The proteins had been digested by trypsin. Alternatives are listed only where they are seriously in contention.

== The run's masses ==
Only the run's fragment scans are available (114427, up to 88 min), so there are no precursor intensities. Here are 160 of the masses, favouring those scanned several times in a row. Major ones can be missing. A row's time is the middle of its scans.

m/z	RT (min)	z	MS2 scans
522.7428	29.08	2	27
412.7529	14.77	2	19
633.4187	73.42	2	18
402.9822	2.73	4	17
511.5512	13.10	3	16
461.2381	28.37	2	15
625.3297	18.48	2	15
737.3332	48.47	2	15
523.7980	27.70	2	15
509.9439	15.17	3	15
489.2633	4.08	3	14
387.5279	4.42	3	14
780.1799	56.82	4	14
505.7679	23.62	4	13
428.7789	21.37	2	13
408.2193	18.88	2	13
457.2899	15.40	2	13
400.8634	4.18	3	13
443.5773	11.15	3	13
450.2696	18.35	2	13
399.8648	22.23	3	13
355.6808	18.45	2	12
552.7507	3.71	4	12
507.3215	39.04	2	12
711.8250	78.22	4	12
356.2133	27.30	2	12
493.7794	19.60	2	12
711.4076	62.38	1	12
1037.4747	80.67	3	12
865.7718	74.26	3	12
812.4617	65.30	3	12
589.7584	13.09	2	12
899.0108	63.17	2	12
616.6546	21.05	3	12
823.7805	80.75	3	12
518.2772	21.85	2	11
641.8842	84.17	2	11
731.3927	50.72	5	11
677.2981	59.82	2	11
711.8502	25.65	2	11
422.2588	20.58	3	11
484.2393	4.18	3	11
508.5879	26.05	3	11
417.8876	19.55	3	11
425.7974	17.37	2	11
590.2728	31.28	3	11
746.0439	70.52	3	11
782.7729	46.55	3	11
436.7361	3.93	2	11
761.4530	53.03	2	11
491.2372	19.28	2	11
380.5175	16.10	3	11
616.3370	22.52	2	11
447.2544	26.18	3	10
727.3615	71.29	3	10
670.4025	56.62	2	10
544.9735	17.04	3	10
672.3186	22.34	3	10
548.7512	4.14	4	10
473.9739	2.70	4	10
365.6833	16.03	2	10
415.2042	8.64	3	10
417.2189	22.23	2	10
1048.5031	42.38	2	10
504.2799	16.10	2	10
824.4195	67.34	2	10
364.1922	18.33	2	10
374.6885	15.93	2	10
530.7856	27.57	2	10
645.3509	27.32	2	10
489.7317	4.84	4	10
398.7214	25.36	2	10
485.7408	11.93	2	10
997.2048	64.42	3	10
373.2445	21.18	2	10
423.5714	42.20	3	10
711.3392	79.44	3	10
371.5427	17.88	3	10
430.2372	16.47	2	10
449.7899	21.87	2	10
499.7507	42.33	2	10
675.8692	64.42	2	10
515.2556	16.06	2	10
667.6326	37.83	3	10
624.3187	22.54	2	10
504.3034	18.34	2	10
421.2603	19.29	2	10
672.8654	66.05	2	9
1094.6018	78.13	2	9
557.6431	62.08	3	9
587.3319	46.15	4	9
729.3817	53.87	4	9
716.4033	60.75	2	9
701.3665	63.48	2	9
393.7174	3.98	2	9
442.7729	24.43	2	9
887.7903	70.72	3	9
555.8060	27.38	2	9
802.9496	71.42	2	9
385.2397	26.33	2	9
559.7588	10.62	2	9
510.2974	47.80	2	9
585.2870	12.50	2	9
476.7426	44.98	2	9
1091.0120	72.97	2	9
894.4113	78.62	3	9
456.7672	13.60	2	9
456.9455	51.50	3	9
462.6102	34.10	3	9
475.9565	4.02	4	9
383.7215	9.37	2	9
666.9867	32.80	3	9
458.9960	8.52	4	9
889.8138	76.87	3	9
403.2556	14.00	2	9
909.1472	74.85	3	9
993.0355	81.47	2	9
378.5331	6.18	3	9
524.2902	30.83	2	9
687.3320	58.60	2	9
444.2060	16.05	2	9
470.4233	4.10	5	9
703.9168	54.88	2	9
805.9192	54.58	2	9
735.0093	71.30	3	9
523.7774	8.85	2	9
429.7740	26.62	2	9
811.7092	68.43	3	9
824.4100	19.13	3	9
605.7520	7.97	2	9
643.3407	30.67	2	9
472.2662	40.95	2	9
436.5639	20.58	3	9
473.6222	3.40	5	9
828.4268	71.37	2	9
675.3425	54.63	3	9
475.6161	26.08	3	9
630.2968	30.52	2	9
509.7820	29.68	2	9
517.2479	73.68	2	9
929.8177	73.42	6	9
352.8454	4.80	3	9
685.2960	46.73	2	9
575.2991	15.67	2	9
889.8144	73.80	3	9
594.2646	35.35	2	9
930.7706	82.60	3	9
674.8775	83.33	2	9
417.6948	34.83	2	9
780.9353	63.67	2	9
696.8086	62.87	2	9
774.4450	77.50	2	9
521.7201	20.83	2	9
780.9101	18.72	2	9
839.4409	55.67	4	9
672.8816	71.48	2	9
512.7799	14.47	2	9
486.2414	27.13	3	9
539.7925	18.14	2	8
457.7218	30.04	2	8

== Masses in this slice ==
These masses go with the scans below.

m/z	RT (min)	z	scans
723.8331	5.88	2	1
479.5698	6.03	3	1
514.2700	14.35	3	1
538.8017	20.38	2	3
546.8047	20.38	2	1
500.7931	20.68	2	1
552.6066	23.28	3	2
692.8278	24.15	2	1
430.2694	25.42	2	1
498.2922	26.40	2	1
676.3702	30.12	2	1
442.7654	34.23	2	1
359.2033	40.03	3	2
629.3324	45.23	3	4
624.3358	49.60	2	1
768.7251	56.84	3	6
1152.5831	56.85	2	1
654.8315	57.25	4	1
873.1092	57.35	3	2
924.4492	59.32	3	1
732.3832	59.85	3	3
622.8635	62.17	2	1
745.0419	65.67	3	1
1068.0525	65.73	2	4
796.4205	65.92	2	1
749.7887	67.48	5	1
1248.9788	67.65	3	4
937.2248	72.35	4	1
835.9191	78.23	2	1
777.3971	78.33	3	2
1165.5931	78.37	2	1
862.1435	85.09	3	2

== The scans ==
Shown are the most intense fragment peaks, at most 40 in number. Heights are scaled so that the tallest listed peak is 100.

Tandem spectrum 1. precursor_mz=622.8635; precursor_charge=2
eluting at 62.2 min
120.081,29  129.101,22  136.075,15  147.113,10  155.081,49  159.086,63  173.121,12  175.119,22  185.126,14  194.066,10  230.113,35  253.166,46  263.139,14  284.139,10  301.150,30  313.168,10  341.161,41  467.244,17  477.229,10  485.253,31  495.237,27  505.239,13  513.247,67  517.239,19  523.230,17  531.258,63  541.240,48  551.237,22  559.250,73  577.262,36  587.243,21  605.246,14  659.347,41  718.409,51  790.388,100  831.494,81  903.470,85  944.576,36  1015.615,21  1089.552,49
What each peak is: 175.119 is y1, 230.113 is b3, 301.150 is b4, 718.409 is y6, 831.494 is y7, 944.576 is y8, 1015.615 is y9
Best match: TGAAILTELLSR [highly likely, 90%]

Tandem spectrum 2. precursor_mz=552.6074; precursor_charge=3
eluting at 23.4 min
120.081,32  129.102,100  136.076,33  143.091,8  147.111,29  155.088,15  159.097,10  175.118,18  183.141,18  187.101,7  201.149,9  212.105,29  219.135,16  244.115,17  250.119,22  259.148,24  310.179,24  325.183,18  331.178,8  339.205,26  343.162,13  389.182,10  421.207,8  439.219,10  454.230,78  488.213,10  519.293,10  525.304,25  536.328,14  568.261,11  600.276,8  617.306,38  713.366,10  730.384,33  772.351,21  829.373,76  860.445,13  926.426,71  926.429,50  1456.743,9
What each peak is: 120.081 is imm F, 129.102 is y1-H2O, 136.076 is imm Y, 147.111 is y1, 250.119 is a2, 310.179 is y2, 389.182 is b3-NH3, 421.207 is y3-H2O, 439.219 is y3, 488.213 is internal PGGFE, 568.261 is y4, 600.276 is b5-NH3, 617.306 is b5, 713.366 is b6-NH3, 730.384 is b6, 772.351 is y6, 829.373 is y7, 926.426 is y8
Best match: NYKPNLPGGFEEYK [almost certain, 99%]

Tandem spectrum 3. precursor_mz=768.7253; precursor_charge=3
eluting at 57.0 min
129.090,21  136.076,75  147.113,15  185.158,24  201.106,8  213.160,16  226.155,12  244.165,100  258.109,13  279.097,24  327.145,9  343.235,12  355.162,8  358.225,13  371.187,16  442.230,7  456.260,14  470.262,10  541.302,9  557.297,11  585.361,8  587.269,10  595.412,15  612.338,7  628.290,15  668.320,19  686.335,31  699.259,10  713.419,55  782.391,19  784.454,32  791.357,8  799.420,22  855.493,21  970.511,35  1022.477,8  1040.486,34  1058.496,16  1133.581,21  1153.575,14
What each peak is: 136.076 is imm Y, 147.113 is y1, 213.160 is b2, 226.155 is y2-H2O, 244.165 is y2, 258.109 is internal DAA, 279.097 is internal YD, 343.235 is y3, 557.297 is b5, 585.361 is y5, 668.320 is b6-H2O, 686.335 is b6, 713.419 is y7, 782.391 is b7-NH3, 784.454 is y8, 799.420 is b7, 855.493 is y9, 970.511 is y10, 1040.486 is b10-H2O, 1058.496 is b10, 1133.581 is y11, 1153.575 is b11-H2O
Best match: VLENTEIGDSIYDAAGAELVPK [almost certain, 99%]

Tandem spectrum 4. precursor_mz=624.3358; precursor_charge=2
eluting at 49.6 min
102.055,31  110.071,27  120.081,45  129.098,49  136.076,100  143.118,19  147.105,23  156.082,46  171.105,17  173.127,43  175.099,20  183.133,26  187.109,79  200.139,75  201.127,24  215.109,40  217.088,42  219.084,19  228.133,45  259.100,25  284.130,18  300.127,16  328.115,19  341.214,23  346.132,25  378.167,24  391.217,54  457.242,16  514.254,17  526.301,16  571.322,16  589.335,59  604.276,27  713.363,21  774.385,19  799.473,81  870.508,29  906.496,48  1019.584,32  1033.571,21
What each peak is: 120.081 is imm F, 136.076 is imm Y, 187.109 is a2, 378.167 is b3, 571.322 is y5-H2O, 589.335 is y5, 799.473 is y7, 870.508 is y8, 1033.571 is y9
Best match: DVYAPLPTPFK [highly likely, 85%]; alternatively something unlisted [less likely, 15%]

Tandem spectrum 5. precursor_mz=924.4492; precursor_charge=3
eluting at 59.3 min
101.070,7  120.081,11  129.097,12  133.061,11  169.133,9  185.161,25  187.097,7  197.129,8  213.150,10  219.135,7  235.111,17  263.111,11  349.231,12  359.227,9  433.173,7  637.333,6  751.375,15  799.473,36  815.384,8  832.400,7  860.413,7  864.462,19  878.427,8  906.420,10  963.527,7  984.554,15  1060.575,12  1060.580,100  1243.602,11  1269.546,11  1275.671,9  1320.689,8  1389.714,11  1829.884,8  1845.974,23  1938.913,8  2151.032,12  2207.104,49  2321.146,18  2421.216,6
What each peak is: nothing assigned
Best match: none found

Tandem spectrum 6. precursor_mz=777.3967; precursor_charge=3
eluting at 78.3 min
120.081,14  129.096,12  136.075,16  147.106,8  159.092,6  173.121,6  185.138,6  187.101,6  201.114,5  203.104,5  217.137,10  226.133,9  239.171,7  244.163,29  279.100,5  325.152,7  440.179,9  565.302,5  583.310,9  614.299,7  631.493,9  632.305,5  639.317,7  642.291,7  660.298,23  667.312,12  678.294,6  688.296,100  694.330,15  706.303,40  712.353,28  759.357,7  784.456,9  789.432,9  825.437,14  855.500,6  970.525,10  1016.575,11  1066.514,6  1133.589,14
What each peak is: 136.075 is imm Y, 244.163 is y2, 565.302 is b5-H2O, 583.310 is b5, 712.353 is b6, 784.456 is y8, 825.437 is b7, 855.500 is y9, 970.525 is y10, 1066.514 is b10-H2O, 1133.589 is y11
Best match: [+26.0157]-VLENTEIGDSIYDAAGAELVPK [less likely, 35%]; alternatively something unlisted [more likely than not, 65%]

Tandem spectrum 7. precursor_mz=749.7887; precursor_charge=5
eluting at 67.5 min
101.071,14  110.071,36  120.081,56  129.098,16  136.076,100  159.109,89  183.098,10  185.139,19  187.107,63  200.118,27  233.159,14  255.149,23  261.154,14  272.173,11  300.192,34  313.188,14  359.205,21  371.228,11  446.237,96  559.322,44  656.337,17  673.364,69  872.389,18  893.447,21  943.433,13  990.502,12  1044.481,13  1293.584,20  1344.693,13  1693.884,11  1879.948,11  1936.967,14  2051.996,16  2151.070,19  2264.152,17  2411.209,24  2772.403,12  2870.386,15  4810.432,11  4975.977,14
What each peak is: 101.071 is imm Q, 110.071 is imm H, 120.081 is imm F, 136.076 is imm Y, 187.107 is b2, 255.149 is y2-NH3, 272.173 is y2, 300.192 is b3, 313.188 is internal LAQ, 359.205 is y3, 371.228 is b4, 446.237 is y4, 559.322 is y5, 656.337 is y6-NH3, 673.364 is y6, 893.447 is y8, 1293.584 is y12, 2772.403 is y26, 2870.386 is y27-NH3
Best match: SVLAQFLVDAGIRPVSIASYNHLGNNDGYNLSSPR [highly likely, 90%]

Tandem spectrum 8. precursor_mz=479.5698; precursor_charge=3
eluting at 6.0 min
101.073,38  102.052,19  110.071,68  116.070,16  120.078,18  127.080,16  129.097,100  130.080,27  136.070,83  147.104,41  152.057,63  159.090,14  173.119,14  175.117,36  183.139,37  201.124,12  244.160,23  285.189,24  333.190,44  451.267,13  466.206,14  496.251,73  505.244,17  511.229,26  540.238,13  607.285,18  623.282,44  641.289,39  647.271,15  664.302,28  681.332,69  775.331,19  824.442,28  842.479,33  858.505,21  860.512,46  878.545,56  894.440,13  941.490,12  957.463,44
What each peak is: 110.071 is imm H, 175.117 is y1, 333.190 is y3, 496.251 is y4, 540.238 is b5, 607.285 is y5-NH3, 623.282 is b6-H2O, 641.289 is b6, 664.302 is y6-NH3, 681.332 is y6
Best match: VSHSETIGQYGTR selected as M+2 [almost certain, 99%]

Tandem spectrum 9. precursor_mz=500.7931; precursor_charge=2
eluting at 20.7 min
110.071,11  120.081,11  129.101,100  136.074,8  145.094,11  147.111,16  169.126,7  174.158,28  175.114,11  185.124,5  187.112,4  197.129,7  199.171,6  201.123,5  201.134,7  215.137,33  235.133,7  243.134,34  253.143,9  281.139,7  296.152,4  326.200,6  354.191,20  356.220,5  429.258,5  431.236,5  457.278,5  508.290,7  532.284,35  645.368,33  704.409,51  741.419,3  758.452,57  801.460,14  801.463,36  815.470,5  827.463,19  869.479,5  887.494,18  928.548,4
What each peak is: 215.137 is a2, 243.134 is b2, 356.220 is b3, 431.236 is y3, 532.284 is y4, 645.368 is y5, 741.419 is y6-NH3, 758.452 is y6, 869.479 is y7-H2O, 887.494 is y7
Best match: LELLTQQR [almost certain, 99%]

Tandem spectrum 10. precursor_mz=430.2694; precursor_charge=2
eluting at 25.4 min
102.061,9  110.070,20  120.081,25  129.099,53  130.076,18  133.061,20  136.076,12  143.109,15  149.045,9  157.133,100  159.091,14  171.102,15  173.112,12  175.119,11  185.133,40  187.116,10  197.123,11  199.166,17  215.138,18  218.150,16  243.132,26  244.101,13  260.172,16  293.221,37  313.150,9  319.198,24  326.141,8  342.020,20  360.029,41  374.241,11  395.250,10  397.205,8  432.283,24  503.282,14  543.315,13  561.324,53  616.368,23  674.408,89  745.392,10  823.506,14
What each peak is: 157.133 is a2, 218.150 is y2, 319.198 is y3, 432.283 is y4, 543.315 is y5-H2O, 561.324 is y5, 674.408 is y6
Best match: ALIELTAK selected as M+1 [almost certain, 99%]

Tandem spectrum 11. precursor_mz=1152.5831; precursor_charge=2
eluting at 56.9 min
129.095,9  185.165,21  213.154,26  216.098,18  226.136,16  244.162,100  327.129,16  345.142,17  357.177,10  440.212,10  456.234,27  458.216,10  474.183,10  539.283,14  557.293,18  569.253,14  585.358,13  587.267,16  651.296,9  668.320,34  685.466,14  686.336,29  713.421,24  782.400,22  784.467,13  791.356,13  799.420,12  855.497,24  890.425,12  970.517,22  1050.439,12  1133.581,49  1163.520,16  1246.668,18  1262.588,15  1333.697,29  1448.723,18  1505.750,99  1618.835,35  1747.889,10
Same neutral mass as scan 3, in a different charge state and at about the same time. Recurring here: scan 3's b7, y2, y5, y7, y8, y9, y10 and y11.
What each peak is: 185.165 is a2, 216.098 is internal NT, 244.162 is y2, 327.129 is internal ENT-H2O, 345.142 is internal ENT, 357.177 is internal LEN, 474.183 is internal ENTE, 539.283 is b5-H2O, 557.293 is b5, 585.358 is y5, 668.320 is b6-H2O, 686.336 is b6, 713.421 is y7, 782.400 is b7-NH3, 784.467 is y8, 799.420 is b7, 855.497 is y9, 970.517 is y10, 1133.581 is y11, 1246.668 is y12, 1333.697 is y13, 1448.723 is y14, 1505.750 is y15, 1618.835 is y16, 1747.889 is y17
Best match: VLENTEIGDSIYDAAGAELVPK [almost certain, 99%]

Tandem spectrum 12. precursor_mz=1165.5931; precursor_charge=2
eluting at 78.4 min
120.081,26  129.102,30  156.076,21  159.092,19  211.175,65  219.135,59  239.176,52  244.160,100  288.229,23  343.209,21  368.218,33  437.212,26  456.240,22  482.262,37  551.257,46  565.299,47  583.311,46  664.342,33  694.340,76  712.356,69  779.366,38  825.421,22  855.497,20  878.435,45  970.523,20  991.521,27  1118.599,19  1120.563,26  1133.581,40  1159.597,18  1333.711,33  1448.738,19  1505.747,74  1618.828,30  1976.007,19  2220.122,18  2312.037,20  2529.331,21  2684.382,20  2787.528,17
Compared with scan 3, the neutral mass is about 26.02 Da heavier. Recurring here: that scan's y9, y10 and y11. Shifted by that mass: scan 3's b2 to 239.176, b5 to 583.311, b6 to 712.356, b7 to 825.421.
What each peak is: 129.102 is y1-H2O, 239.176 is b2, 368.218 is b3, 482.262 is b4, 565.299 is b5-H2O, 583.311 is b5, 694.340 is b6-H2O, 712.356 is b6, 825.421 is b7, 855.497 is y9, 970.523 is y10, 1133.581 is y11, 1333.711 is y13, 1448.738 is y14, 1505.747 is y15, 1618.828 is y16
Best match: [+26.0157]-VLENTEIGDSIYDAAGAELVPK [highly likely, 90%]

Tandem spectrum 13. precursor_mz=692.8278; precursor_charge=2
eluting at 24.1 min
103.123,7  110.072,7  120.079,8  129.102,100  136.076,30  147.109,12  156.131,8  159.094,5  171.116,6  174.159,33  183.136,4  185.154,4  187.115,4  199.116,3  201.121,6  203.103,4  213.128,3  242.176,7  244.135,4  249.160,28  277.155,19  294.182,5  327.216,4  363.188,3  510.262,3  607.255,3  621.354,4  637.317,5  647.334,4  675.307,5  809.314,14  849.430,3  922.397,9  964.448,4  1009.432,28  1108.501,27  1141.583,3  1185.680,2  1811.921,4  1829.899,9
What each peak is: 129.102 is y1-H2O, 136.076 is imm Y, 249.160 is a2, 277.155 is b2, 363.188 is y3, 607.255 is y5, 809.314 is y7, 922.397 is y8, 1009.432 is y9, 1108.501 is y10
Best match: YLVSLSDDESEK [almost certain, 99%]

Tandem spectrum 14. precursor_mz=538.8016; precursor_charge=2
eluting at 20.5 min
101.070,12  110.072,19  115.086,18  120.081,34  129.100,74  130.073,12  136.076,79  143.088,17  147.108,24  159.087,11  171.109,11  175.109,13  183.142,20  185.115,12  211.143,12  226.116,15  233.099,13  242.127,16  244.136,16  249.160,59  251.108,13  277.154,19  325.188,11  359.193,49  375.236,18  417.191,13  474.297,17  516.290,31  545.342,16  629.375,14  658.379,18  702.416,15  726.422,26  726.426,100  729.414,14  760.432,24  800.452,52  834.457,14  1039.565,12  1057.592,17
What each peak is: 136.076 is imm Y, 249.160 is a2, 277.154 is b2, 359.193 is y3, 658.379 is y6, 729.414 is y7, 800.452 is y8
Best match: YLAAVTVPDK [highly likely, 85%]; alternatively YIAAVTVPDK [less likely, 5%]
These differ only by I and L, which have the same mass.

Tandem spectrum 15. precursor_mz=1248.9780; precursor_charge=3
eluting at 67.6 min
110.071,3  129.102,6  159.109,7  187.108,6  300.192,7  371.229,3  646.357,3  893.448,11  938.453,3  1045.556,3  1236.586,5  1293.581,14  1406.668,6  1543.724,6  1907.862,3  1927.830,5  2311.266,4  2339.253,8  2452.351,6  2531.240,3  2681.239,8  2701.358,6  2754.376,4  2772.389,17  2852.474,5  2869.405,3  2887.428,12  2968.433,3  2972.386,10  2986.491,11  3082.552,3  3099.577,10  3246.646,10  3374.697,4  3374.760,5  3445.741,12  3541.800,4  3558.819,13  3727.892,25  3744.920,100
Same neutral mass as scan 7, at another charge and at about the same time. Shared peaks include scan 7's b2, b3, b4, y8, y12 and y26.
What each peak is: 110.071 is imm H, 187.108 is b2, 300.192 is b3, 371.229 is b4, 646.357 is b6, 893.448 is y8, 1293.581 is y12, 1406.668 is y13, 1543.724 is y14, 1907.862 is y17, 2311.266 is a22, 2339.253 is b22, 2452.351 is b23, 2531.240 is y23, 2701.358 is y25, 2754.376 is y26-H2O, 2772.389 is y26, 2852.474 is b27, 2869.405 is y27-H2O, 2887.428 is y27, 2986.491 is y28, 3082.552 is y29-NH3, 3099.577 is y29, 3246.646 is y30, 3374.697 is y31, 3445.741 is y32, 3541.800 is y33-NH3, 3558.819 is y33, 3744.920 is precursor
Best match: SVLAQFLVDAGIRPVSIASYNHLGNNDGYNLSSPR [highly likely, 90%]

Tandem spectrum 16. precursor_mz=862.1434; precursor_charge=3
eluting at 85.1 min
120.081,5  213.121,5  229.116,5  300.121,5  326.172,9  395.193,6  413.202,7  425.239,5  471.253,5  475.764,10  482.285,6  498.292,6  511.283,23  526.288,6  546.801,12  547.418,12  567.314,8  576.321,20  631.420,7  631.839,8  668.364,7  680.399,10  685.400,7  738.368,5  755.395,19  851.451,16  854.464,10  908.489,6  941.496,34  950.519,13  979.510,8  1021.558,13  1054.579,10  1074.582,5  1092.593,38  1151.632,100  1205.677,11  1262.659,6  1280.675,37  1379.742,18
What each peak is: 229.116 is internal LD, 300.121 is internal PDS, 326.172 is b3, 395.193 is b4-H2O, 413.202 is b4, 425.239 is internal PLDV, 471.253 is y8^2, 482.285 is y4, 498.292 is a5, 526.288 is b5, 567.314 is y10-H2O^2, 576.321 is y10^2, 631.839 is y11-H2O^2, 668.364 is y5, 738.368 is y6-NH3, 755.395 is y6, 851.451 is b8, 854.464 is y7, 941.496 is y8, 950.519 is b9, 1021.558 is b10, 1054.579 is y9, 1074.582 is b11-H2O, 1092.593 is b11, 1151.632 is y10, 1205.677 is b12, 1262.659 is y11-H2O, 1280.675 is y11, 1379.742 is y12
Best match: IPDSLPLDVAALVEPISVSWHAVR [highly likely, 85%]; alternatively PIDSLPLDVAALVEPISVSWHAVR [less likely, 10%]
The order of two neighbouring residues is in doubt.

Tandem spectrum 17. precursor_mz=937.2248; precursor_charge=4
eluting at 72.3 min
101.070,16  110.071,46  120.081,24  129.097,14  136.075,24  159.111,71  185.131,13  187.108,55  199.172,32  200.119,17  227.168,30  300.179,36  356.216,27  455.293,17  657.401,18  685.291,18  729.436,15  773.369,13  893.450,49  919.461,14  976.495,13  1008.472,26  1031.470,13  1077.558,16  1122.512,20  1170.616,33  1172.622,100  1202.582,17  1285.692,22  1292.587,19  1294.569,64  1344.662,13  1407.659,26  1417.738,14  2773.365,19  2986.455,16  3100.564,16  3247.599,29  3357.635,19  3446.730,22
Against scan 15, this peptide measures about 0.96 Da heavier. The peaks in common include that scan's b2 and y8. Moved by the same mass: that scan's y26 to 2773.365, y29 to 3100.564, y30 to 3247.599, y32 to 3446.730.
What each peak is: 101.070 is imm Q, 110.071 is imm H, 120.081 is imm F, 136.075 is imm Y, 159.111 is a2, 185.131 is internal LA, 187.108 is b2, 893.450 is y8, 1008.472 is y9, 1122.512 is y10, 1294.569 is y12, 1407.659 is y13, 2773.365 is y26, 3100.564 is y29, 3247.599 is y30, 3357.635 is y31-H2O, 3446.730 is y32
Best match: SVLAQFLVDAGIRPVSIASYNHLGN[+0.9840]NDGYNLSSPR [more likely than not, 80%]; alternatively SVLAQFLVDAGIRPVSIASYNHLGNN[+0.9840]DGYNLSSPR [less likely, 5%]; alternatively something unlisted [less likely, 15%]
The site of the modification is ambiguous.

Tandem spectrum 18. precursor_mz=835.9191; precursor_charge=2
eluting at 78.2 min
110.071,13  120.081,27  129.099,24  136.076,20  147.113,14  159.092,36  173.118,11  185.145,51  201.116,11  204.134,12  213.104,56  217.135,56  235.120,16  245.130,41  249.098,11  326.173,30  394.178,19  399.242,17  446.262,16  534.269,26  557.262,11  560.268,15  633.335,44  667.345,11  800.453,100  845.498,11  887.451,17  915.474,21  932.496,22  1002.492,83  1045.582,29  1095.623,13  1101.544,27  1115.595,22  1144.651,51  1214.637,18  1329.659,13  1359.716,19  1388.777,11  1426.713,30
What each peak is: 120.081 is imm F, 136.076 is imm Y, 147.113 is y1, 217.135 is a2, 245.130 is b2, 326.173 is internal LPD, 887.451 is y7, 1002.492 is y8, 1101.544 is y9, 1214.637 is y10, 1329.659 is y11, 1426.713 is y12
Best match: MLPDLVDTFDTYIK [almost certain, 99%]

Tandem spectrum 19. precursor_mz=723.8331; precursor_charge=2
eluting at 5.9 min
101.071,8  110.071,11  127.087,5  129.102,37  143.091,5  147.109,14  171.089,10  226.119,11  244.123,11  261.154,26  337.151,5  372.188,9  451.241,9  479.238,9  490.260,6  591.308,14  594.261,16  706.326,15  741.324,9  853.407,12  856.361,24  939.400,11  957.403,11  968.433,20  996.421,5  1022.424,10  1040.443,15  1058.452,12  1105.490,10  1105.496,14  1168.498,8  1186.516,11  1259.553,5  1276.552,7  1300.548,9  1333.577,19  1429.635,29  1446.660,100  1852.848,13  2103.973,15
What each peak is: 101.071 is imm Q, 110.071 is imm H, 129.102 is y1-H2O, 261.154 is y2, 372.188 is y3-NH3, 451.241 is a5, 479.238 is b5, 490.260 is y4, 591.308 is y5, 594.261 is b6, 706.326 is y6, 741.324 is b7, 853.407 is y7, 856.361 is b8, 939.400 is b9-H2O, 957.403 is b9, 968.433 is y8, 1040.443 is b10-H2O, 1058.452 is b10, 1105.490 is y9, 1168.498 is b11-H2O, 1186.516 is b11, 1276.552 is y11, 1300.548 is b12, 1333.577 is y12, 1446.660 is precursor
Best match: LGGNHDFDTTQNK [almost certain, 99%]

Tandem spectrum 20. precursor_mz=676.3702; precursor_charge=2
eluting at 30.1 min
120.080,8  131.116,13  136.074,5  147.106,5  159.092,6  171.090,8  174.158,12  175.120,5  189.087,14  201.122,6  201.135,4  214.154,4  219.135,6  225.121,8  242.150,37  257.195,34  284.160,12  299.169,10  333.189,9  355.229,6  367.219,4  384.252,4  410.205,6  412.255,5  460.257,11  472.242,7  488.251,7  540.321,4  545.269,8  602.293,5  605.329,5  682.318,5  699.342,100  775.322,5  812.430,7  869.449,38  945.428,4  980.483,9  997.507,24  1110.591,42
What each peak is: 175.120 is y1, 214.154 is a2, 225.121 is b2-NH3, 242.150 is b2, 299.169 is internal LQG, 333.189 is y3, 412.255 is internal LQGL, 545.269 is y5, 602.293 is y6, 682.318 is y7-NH3, 699.342 is y7, 812.430 is y8, 869.449 is y9, 980.483 is y10-NH3, 997.507 is y10, 1110.591 is y11
Best match: IQLQGLPGPDASR [almost certain, 99%]

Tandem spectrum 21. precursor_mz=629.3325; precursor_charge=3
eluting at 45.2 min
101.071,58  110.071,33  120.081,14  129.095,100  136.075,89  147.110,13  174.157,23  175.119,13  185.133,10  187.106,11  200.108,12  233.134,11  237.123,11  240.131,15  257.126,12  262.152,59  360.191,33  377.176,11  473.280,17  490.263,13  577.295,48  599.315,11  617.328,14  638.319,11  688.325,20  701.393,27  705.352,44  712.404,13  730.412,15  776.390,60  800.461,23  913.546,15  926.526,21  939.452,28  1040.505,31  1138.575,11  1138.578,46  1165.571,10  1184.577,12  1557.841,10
What each peak is: 101.071 is imm Q, 136.075 is imm Y, 175.119 is y1, 237.123 is y4-NH3^2, 240.131 is b2-H2O, 262.152 is y2, 360.191 is internal PYV, 377.176 is y3, 490.263 is y4, 577.295 is y5, 599.315 is b5-H2O, 617.328 is b5, 688.325 is y6-NH3, 705.352 is y6, 712.404 is b6-H2O, 730.412 is b6, 776.390 is y7, 926.526 is b8-H2O, 939.452 is y8, 1040.505 is y9
Best match: EKPYVILTYAQSLDSR selected as M+3 [highly likely, 90%]

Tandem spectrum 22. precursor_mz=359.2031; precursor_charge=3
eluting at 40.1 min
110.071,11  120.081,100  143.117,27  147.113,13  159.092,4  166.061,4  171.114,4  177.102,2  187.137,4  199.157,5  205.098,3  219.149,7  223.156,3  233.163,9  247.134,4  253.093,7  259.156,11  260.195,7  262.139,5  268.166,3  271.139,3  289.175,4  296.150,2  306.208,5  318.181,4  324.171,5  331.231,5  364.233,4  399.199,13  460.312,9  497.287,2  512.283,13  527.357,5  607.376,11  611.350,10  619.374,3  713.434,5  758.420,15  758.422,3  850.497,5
What each peak is: 110.071 is imm H, 120.081 is imm F, 143.117 is internal GI-CO, 147.113 is y1, 171.114 is internal GI, 177.102 is a2, 205.098 is b2, 253.093 is internal HD, 262.139 is y2, 318.181 is b3, 399.199 is y3, 497.287 is internal FVLH, 512.283 is y4, 611.350 is y5, 758.420 is y6
Best match: FGIFVLHDK [almost certain, 99%]

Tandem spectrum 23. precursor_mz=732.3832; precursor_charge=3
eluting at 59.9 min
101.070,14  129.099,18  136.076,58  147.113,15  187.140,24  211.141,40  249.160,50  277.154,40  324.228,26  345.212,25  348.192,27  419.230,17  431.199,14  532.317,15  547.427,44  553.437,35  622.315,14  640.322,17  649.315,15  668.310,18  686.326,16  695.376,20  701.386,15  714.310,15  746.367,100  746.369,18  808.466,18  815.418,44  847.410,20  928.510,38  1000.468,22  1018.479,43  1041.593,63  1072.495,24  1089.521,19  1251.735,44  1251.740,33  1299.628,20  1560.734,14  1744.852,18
What each peak is: 136.076 is imm Y, 147.113 is y1, 249.160 is a2, 277.154 is b2, 348.192 is b3, 419.230 is b4, 649.315 is y6, 695.376 is b6, 746.367 is y7, 808.466 is b7, 847.410 is y8, 1000.468 is y10-H2O, 1018.479 is y10, 1072.495 is y11-NH3, 1089.521 is y11
Best match: YLAAYLLLNAAGNTPSSDNVK [almost certain, 99%]

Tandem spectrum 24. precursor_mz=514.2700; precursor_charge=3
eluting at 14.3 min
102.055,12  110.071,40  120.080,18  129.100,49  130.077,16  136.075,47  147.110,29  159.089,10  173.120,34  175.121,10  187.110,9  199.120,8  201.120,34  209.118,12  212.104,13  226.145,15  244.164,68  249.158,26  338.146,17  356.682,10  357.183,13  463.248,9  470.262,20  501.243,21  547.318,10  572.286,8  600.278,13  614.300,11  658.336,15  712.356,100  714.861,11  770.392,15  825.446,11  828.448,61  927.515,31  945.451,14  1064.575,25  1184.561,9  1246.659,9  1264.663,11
What each peak is: 102.055 is imm E, 110.071 is imm H, 136.075 is imm Y, 147.110 is y1, 187.110 is y3^2, 244.164 is y2, 249.158 is a2, 338.146 is internal EAH, 357.183 is b6^2, 470.262 is y4, 614.300 is b5, 658.336 is y6, 770.392 is b7, 828.448 is y8, 927.515 is y9, 1064.575 is y10, 1246.659 is y12-H2O, 1264.663 is y12
Best match: IYEAHVGISTPEPK [almost certain, 99%]

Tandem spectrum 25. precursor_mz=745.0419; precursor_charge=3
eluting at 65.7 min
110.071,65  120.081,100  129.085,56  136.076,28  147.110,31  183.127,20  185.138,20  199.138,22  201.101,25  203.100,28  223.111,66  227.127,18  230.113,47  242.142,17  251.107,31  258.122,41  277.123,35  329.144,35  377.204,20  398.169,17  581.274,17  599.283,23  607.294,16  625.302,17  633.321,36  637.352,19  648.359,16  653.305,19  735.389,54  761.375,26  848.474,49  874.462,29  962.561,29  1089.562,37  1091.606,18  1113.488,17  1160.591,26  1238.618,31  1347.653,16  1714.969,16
What each peak is: 230.113 is a3, 329.144 is b4, 633.321 is y6, 761.375 is y7, 874.462 is y8, 1089.562 is y10, 1160.591 is y11
Best match: GAEAISALTQMASQLQSAEAQK [highly likely, 90%]

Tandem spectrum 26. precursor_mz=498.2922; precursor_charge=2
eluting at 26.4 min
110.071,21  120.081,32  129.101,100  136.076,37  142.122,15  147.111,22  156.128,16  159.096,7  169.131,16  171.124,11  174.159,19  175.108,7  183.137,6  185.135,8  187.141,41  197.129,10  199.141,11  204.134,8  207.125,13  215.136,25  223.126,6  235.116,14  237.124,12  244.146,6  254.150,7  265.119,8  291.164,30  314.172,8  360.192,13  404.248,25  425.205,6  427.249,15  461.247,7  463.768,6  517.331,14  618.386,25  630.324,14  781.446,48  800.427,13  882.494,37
What each peak is: 129.101 is y1-H2O, 136.076 is imm Y, 147.111 is y1, 187.141 is a2, 197.129 is b2-H2O, 204.134 is y2, 215.136 is b2, 237.124 is internal TY-CO, 265.119 is internal TY, 291.164 is y3, 360.192 is b3-H2O, 404.248 is y4, 461.247 is b4-H2O, 517.331 is y5, 618.386 is y6, 781.446 is y7, 882.494 is y8
Best match: ITYTILSGK [almost certain, 99%]

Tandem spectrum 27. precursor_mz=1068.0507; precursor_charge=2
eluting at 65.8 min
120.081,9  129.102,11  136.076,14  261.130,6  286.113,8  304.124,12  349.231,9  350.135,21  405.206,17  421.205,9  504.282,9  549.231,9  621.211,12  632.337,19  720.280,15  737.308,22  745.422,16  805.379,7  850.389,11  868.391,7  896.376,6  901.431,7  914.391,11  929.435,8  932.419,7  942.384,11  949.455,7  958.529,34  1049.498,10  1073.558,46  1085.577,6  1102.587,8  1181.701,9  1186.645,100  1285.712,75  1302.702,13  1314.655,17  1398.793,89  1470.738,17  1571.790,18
What each peak is: 136.076 is imm Y, 405.206 is y3, 504.282 is y4, 621.211 is b6-NH3, 632.337 is y5, 720.280 is b7-NH3, 737.308 is b7, 745.422 is y6, 850.389 is b8, 932.419 is b9-NH3, 949.455 is b9, 958.529 is y8, 1073.558 is y9, 1186.645 is y10, 1285.712 is y11, 1398.793 is y12
Best match: STDYGNVLVLDNVIQVTER [almost certain, 99%]

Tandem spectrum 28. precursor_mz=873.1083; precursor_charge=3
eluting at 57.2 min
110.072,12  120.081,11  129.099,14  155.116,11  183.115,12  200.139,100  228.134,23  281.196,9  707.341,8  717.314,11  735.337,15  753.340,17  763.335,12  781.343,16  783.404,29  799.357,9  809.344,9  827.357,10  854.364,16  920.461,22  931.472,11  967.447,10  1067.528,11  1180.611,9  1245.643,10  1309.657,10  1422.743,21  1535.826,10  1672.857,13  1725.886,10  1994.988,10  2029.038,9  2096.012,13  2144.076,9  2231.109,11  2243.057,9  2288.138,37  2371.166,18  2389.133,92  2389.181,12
What each peak is: 110.072 is imm H, 120.081 is imm F, 183.115 is y3^2, 200.139 is a2, 228.134 is b2, 783.404 is y7, 920.461 is y8, 1067.528 is y9, 1180.611 is y10, 1309.657 is y11, 1422.743 is y12, 1535.826 is y13, 2029.038 is y17, 2144.076 is y18, 2231.109 is y19, 2288.138 is y20, 2371.166 is y21-H2O, 2389.181 is y21
Best match: NITGSDENLHILELFHGPTYAFK selected as M+1 [almost certain, 98%]

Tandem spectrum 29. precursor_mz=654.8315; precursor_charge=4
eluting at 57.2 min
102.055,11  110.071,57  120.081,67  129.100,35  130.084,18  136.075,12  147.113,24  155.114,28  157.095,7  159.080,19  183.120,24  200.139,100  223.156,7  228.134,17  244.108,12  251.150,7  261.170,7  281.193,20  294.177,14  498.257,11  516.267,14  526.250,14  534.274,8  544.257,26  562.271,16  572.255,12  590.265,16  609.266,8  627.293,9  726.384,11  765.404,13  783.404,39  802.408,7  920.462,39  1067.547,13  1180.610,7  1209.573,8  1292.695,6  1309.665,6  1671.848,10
What each peak is: 102.055 is imm E, 110.071 is imm H, 120.081 is imm F, 130.084 is y1-NH3, 136.075 is imm Y, 147.113 is y1, 200.139 is a2, 223.156 is internal LH-CO, 228.134 is b2, 251.150 is internal LH, 294.177 is y2, 534.274 is y9^2, 726.384 is y6, 765.404 is y7-H2O, 783.404 is y7, 920.462 is y8, 1067.547 is y9, 1180.610 is y10, 1309.665 is y11
Best match: NITGSDENLHILELFHGPTYAFK [highly likely, 90%]

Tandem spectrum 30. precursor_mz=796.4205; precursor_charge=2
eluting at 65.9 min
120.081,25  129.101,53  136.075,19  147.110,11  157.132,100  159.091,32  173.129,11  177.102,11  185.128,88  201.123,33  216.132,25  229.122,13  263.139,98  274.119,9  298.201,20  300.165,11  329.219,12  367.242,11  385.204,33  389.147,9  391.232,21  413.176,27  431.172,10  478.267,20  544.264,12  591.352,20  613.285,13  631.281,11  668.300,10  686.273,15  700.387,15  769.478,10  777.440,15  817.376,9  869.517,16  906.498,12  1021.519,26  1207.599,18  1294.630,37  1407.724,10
What each peak is: 120.081 is imm F, 157.132 is a2, 159.091 is imm W, 173.129 is internal LS-CO, 185.128 is b2, 201.123 is internal LS, 216.132 is internal SK, 263.139 is y2, 274.119 is internal SW, 329.219 is internal LSK, 389.147 is internal SWD, 391.232 is y3, 478.267 is y4, 591.352 is y5, 777.440 is y7, 906.498 is y8, 1021.519 is y9, 1207.599 is y10, 1294.630 is y11, 1407.724 is y12
Best match: AILSWDESVLSKPF [almost certain, 99%]

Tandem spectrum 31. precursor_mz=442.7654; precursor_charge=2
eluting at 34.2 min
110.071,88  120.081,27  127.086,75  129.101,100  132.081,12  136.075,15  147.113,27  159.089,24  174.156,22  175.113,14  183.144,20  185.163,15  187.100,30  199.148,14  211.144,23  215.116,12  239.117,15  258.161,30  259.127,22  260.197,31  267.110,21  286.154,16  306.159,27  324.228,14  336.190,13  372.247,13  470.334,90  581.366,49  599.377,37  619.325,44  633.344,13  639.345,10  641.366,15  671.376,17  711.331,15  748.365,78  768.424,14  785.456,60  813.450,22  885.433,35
What each peak is: 129.101 is y1-H2O, 147.113 is y1, 258.161 is a2, 260.197 is y2, 286.154 is b2, 324.228 is internal PII, 470.334 is y4, 581.366 is y5-H2O, 599.377 is y5, 768.424 is y6-NH3, 785.456 is y6
Best match: VWEPIIK [highly likely, 90%]

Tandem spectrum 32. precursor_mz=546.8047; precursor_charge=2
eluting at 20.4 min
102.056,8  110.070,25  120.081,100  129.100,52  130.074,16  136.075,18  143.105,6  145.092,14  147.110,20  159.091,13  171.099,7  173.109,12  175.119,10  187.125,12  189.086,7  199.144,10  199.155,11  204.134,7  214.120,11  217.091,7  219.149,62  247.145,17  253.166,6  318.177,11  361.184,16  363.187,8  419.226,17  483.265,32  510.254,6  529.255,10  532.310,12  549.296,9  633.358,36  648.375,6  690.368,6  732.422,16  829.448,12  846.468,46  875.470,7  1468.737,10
What each peak is: 120.081 is imm F, 147.110 is y1, 204.134 is y2, 214.120 is internal VN, 219.149 is a2, 247.145 is b2, 318.177 is y3, 361.184 is b3, 419.226 is y4, 532.310 is y5, 633.358 is y6, 732.422 is y7, 829.448 is y8-NH3, 846.468 is y8
Best match: FVNVTLTNGK [almost certain, 99%]

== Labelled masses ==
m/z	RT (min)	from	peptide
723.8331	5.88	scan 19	LGGNHDFDTTQNK
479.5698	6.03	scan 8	VSHSETIGQYGTR selected as M+2
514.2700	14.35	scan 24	IYEAHVGISTPEPK
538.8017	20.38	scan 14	YLAAVTVPDK
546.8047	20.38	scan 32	FVNVTLTNGK
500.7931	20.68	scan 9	LELLTQQR
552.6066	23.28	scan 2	NYKPNLPGGFEEYK
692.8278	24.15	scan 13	YLVSLSDDESEK
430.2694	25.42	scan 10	ALIELTAK selected as M+1
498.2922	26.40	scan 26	ITYTILSGK
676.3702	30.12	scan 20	IQLQGLPGPDASR
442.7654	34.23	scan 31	VWEPIIK
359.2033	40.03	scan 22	FGIFVLHDK
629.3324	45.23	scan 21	EKPYVILTYAQSLDSR selected as M+3
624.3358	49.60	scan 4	DVYAPLPTPFK
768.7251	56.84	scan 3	VLENTEIGDSIYDAAGAELVPK
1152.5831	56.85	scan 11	VLENTEIGDSIYDAAGAELVPK
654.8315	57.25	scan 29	NITGSDENLHILELFHGPTYAFK
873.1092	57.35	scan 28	NITGSDENLHILELFHGPTYAFK selected as M+1
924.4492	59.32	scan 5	unknown
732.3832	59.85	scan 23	YLAAYLLLNAAGNTPSSDNVK
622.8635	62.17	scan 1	TGAAILTELLSR
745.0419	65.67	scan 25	GAEAISALTQMASQLQSAEAQK
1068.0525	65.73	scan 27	STDYGNVLVLDNVIQVTER
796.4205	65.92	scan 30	AILSWDESVLSKPF
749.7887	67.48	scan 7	SVLAQFLVDAGIRPVSIASYNHLGNNDGYNLSSPR
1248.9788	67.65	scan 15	SVLAQFLVDAGIRPVSIASYNHLGNNDGYNLSSPR
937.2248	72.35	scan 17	SVLAQFLVDAGIRPVSIASYNHLGN[+0.9840]NDGYNLSSPR (site uncertain)
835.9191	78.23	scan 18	MLPDLVDTFDTYIK
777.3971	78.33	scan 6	[+26.0157]-VLENTEIGDSIYDAAGAELVPK (only a guess)
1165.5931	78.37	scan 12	[+26.0157]-VLENTEIGDSIYDAAGAELVPK
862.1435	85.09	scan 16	IPDSLPLDVAALVEPISVSWHAVR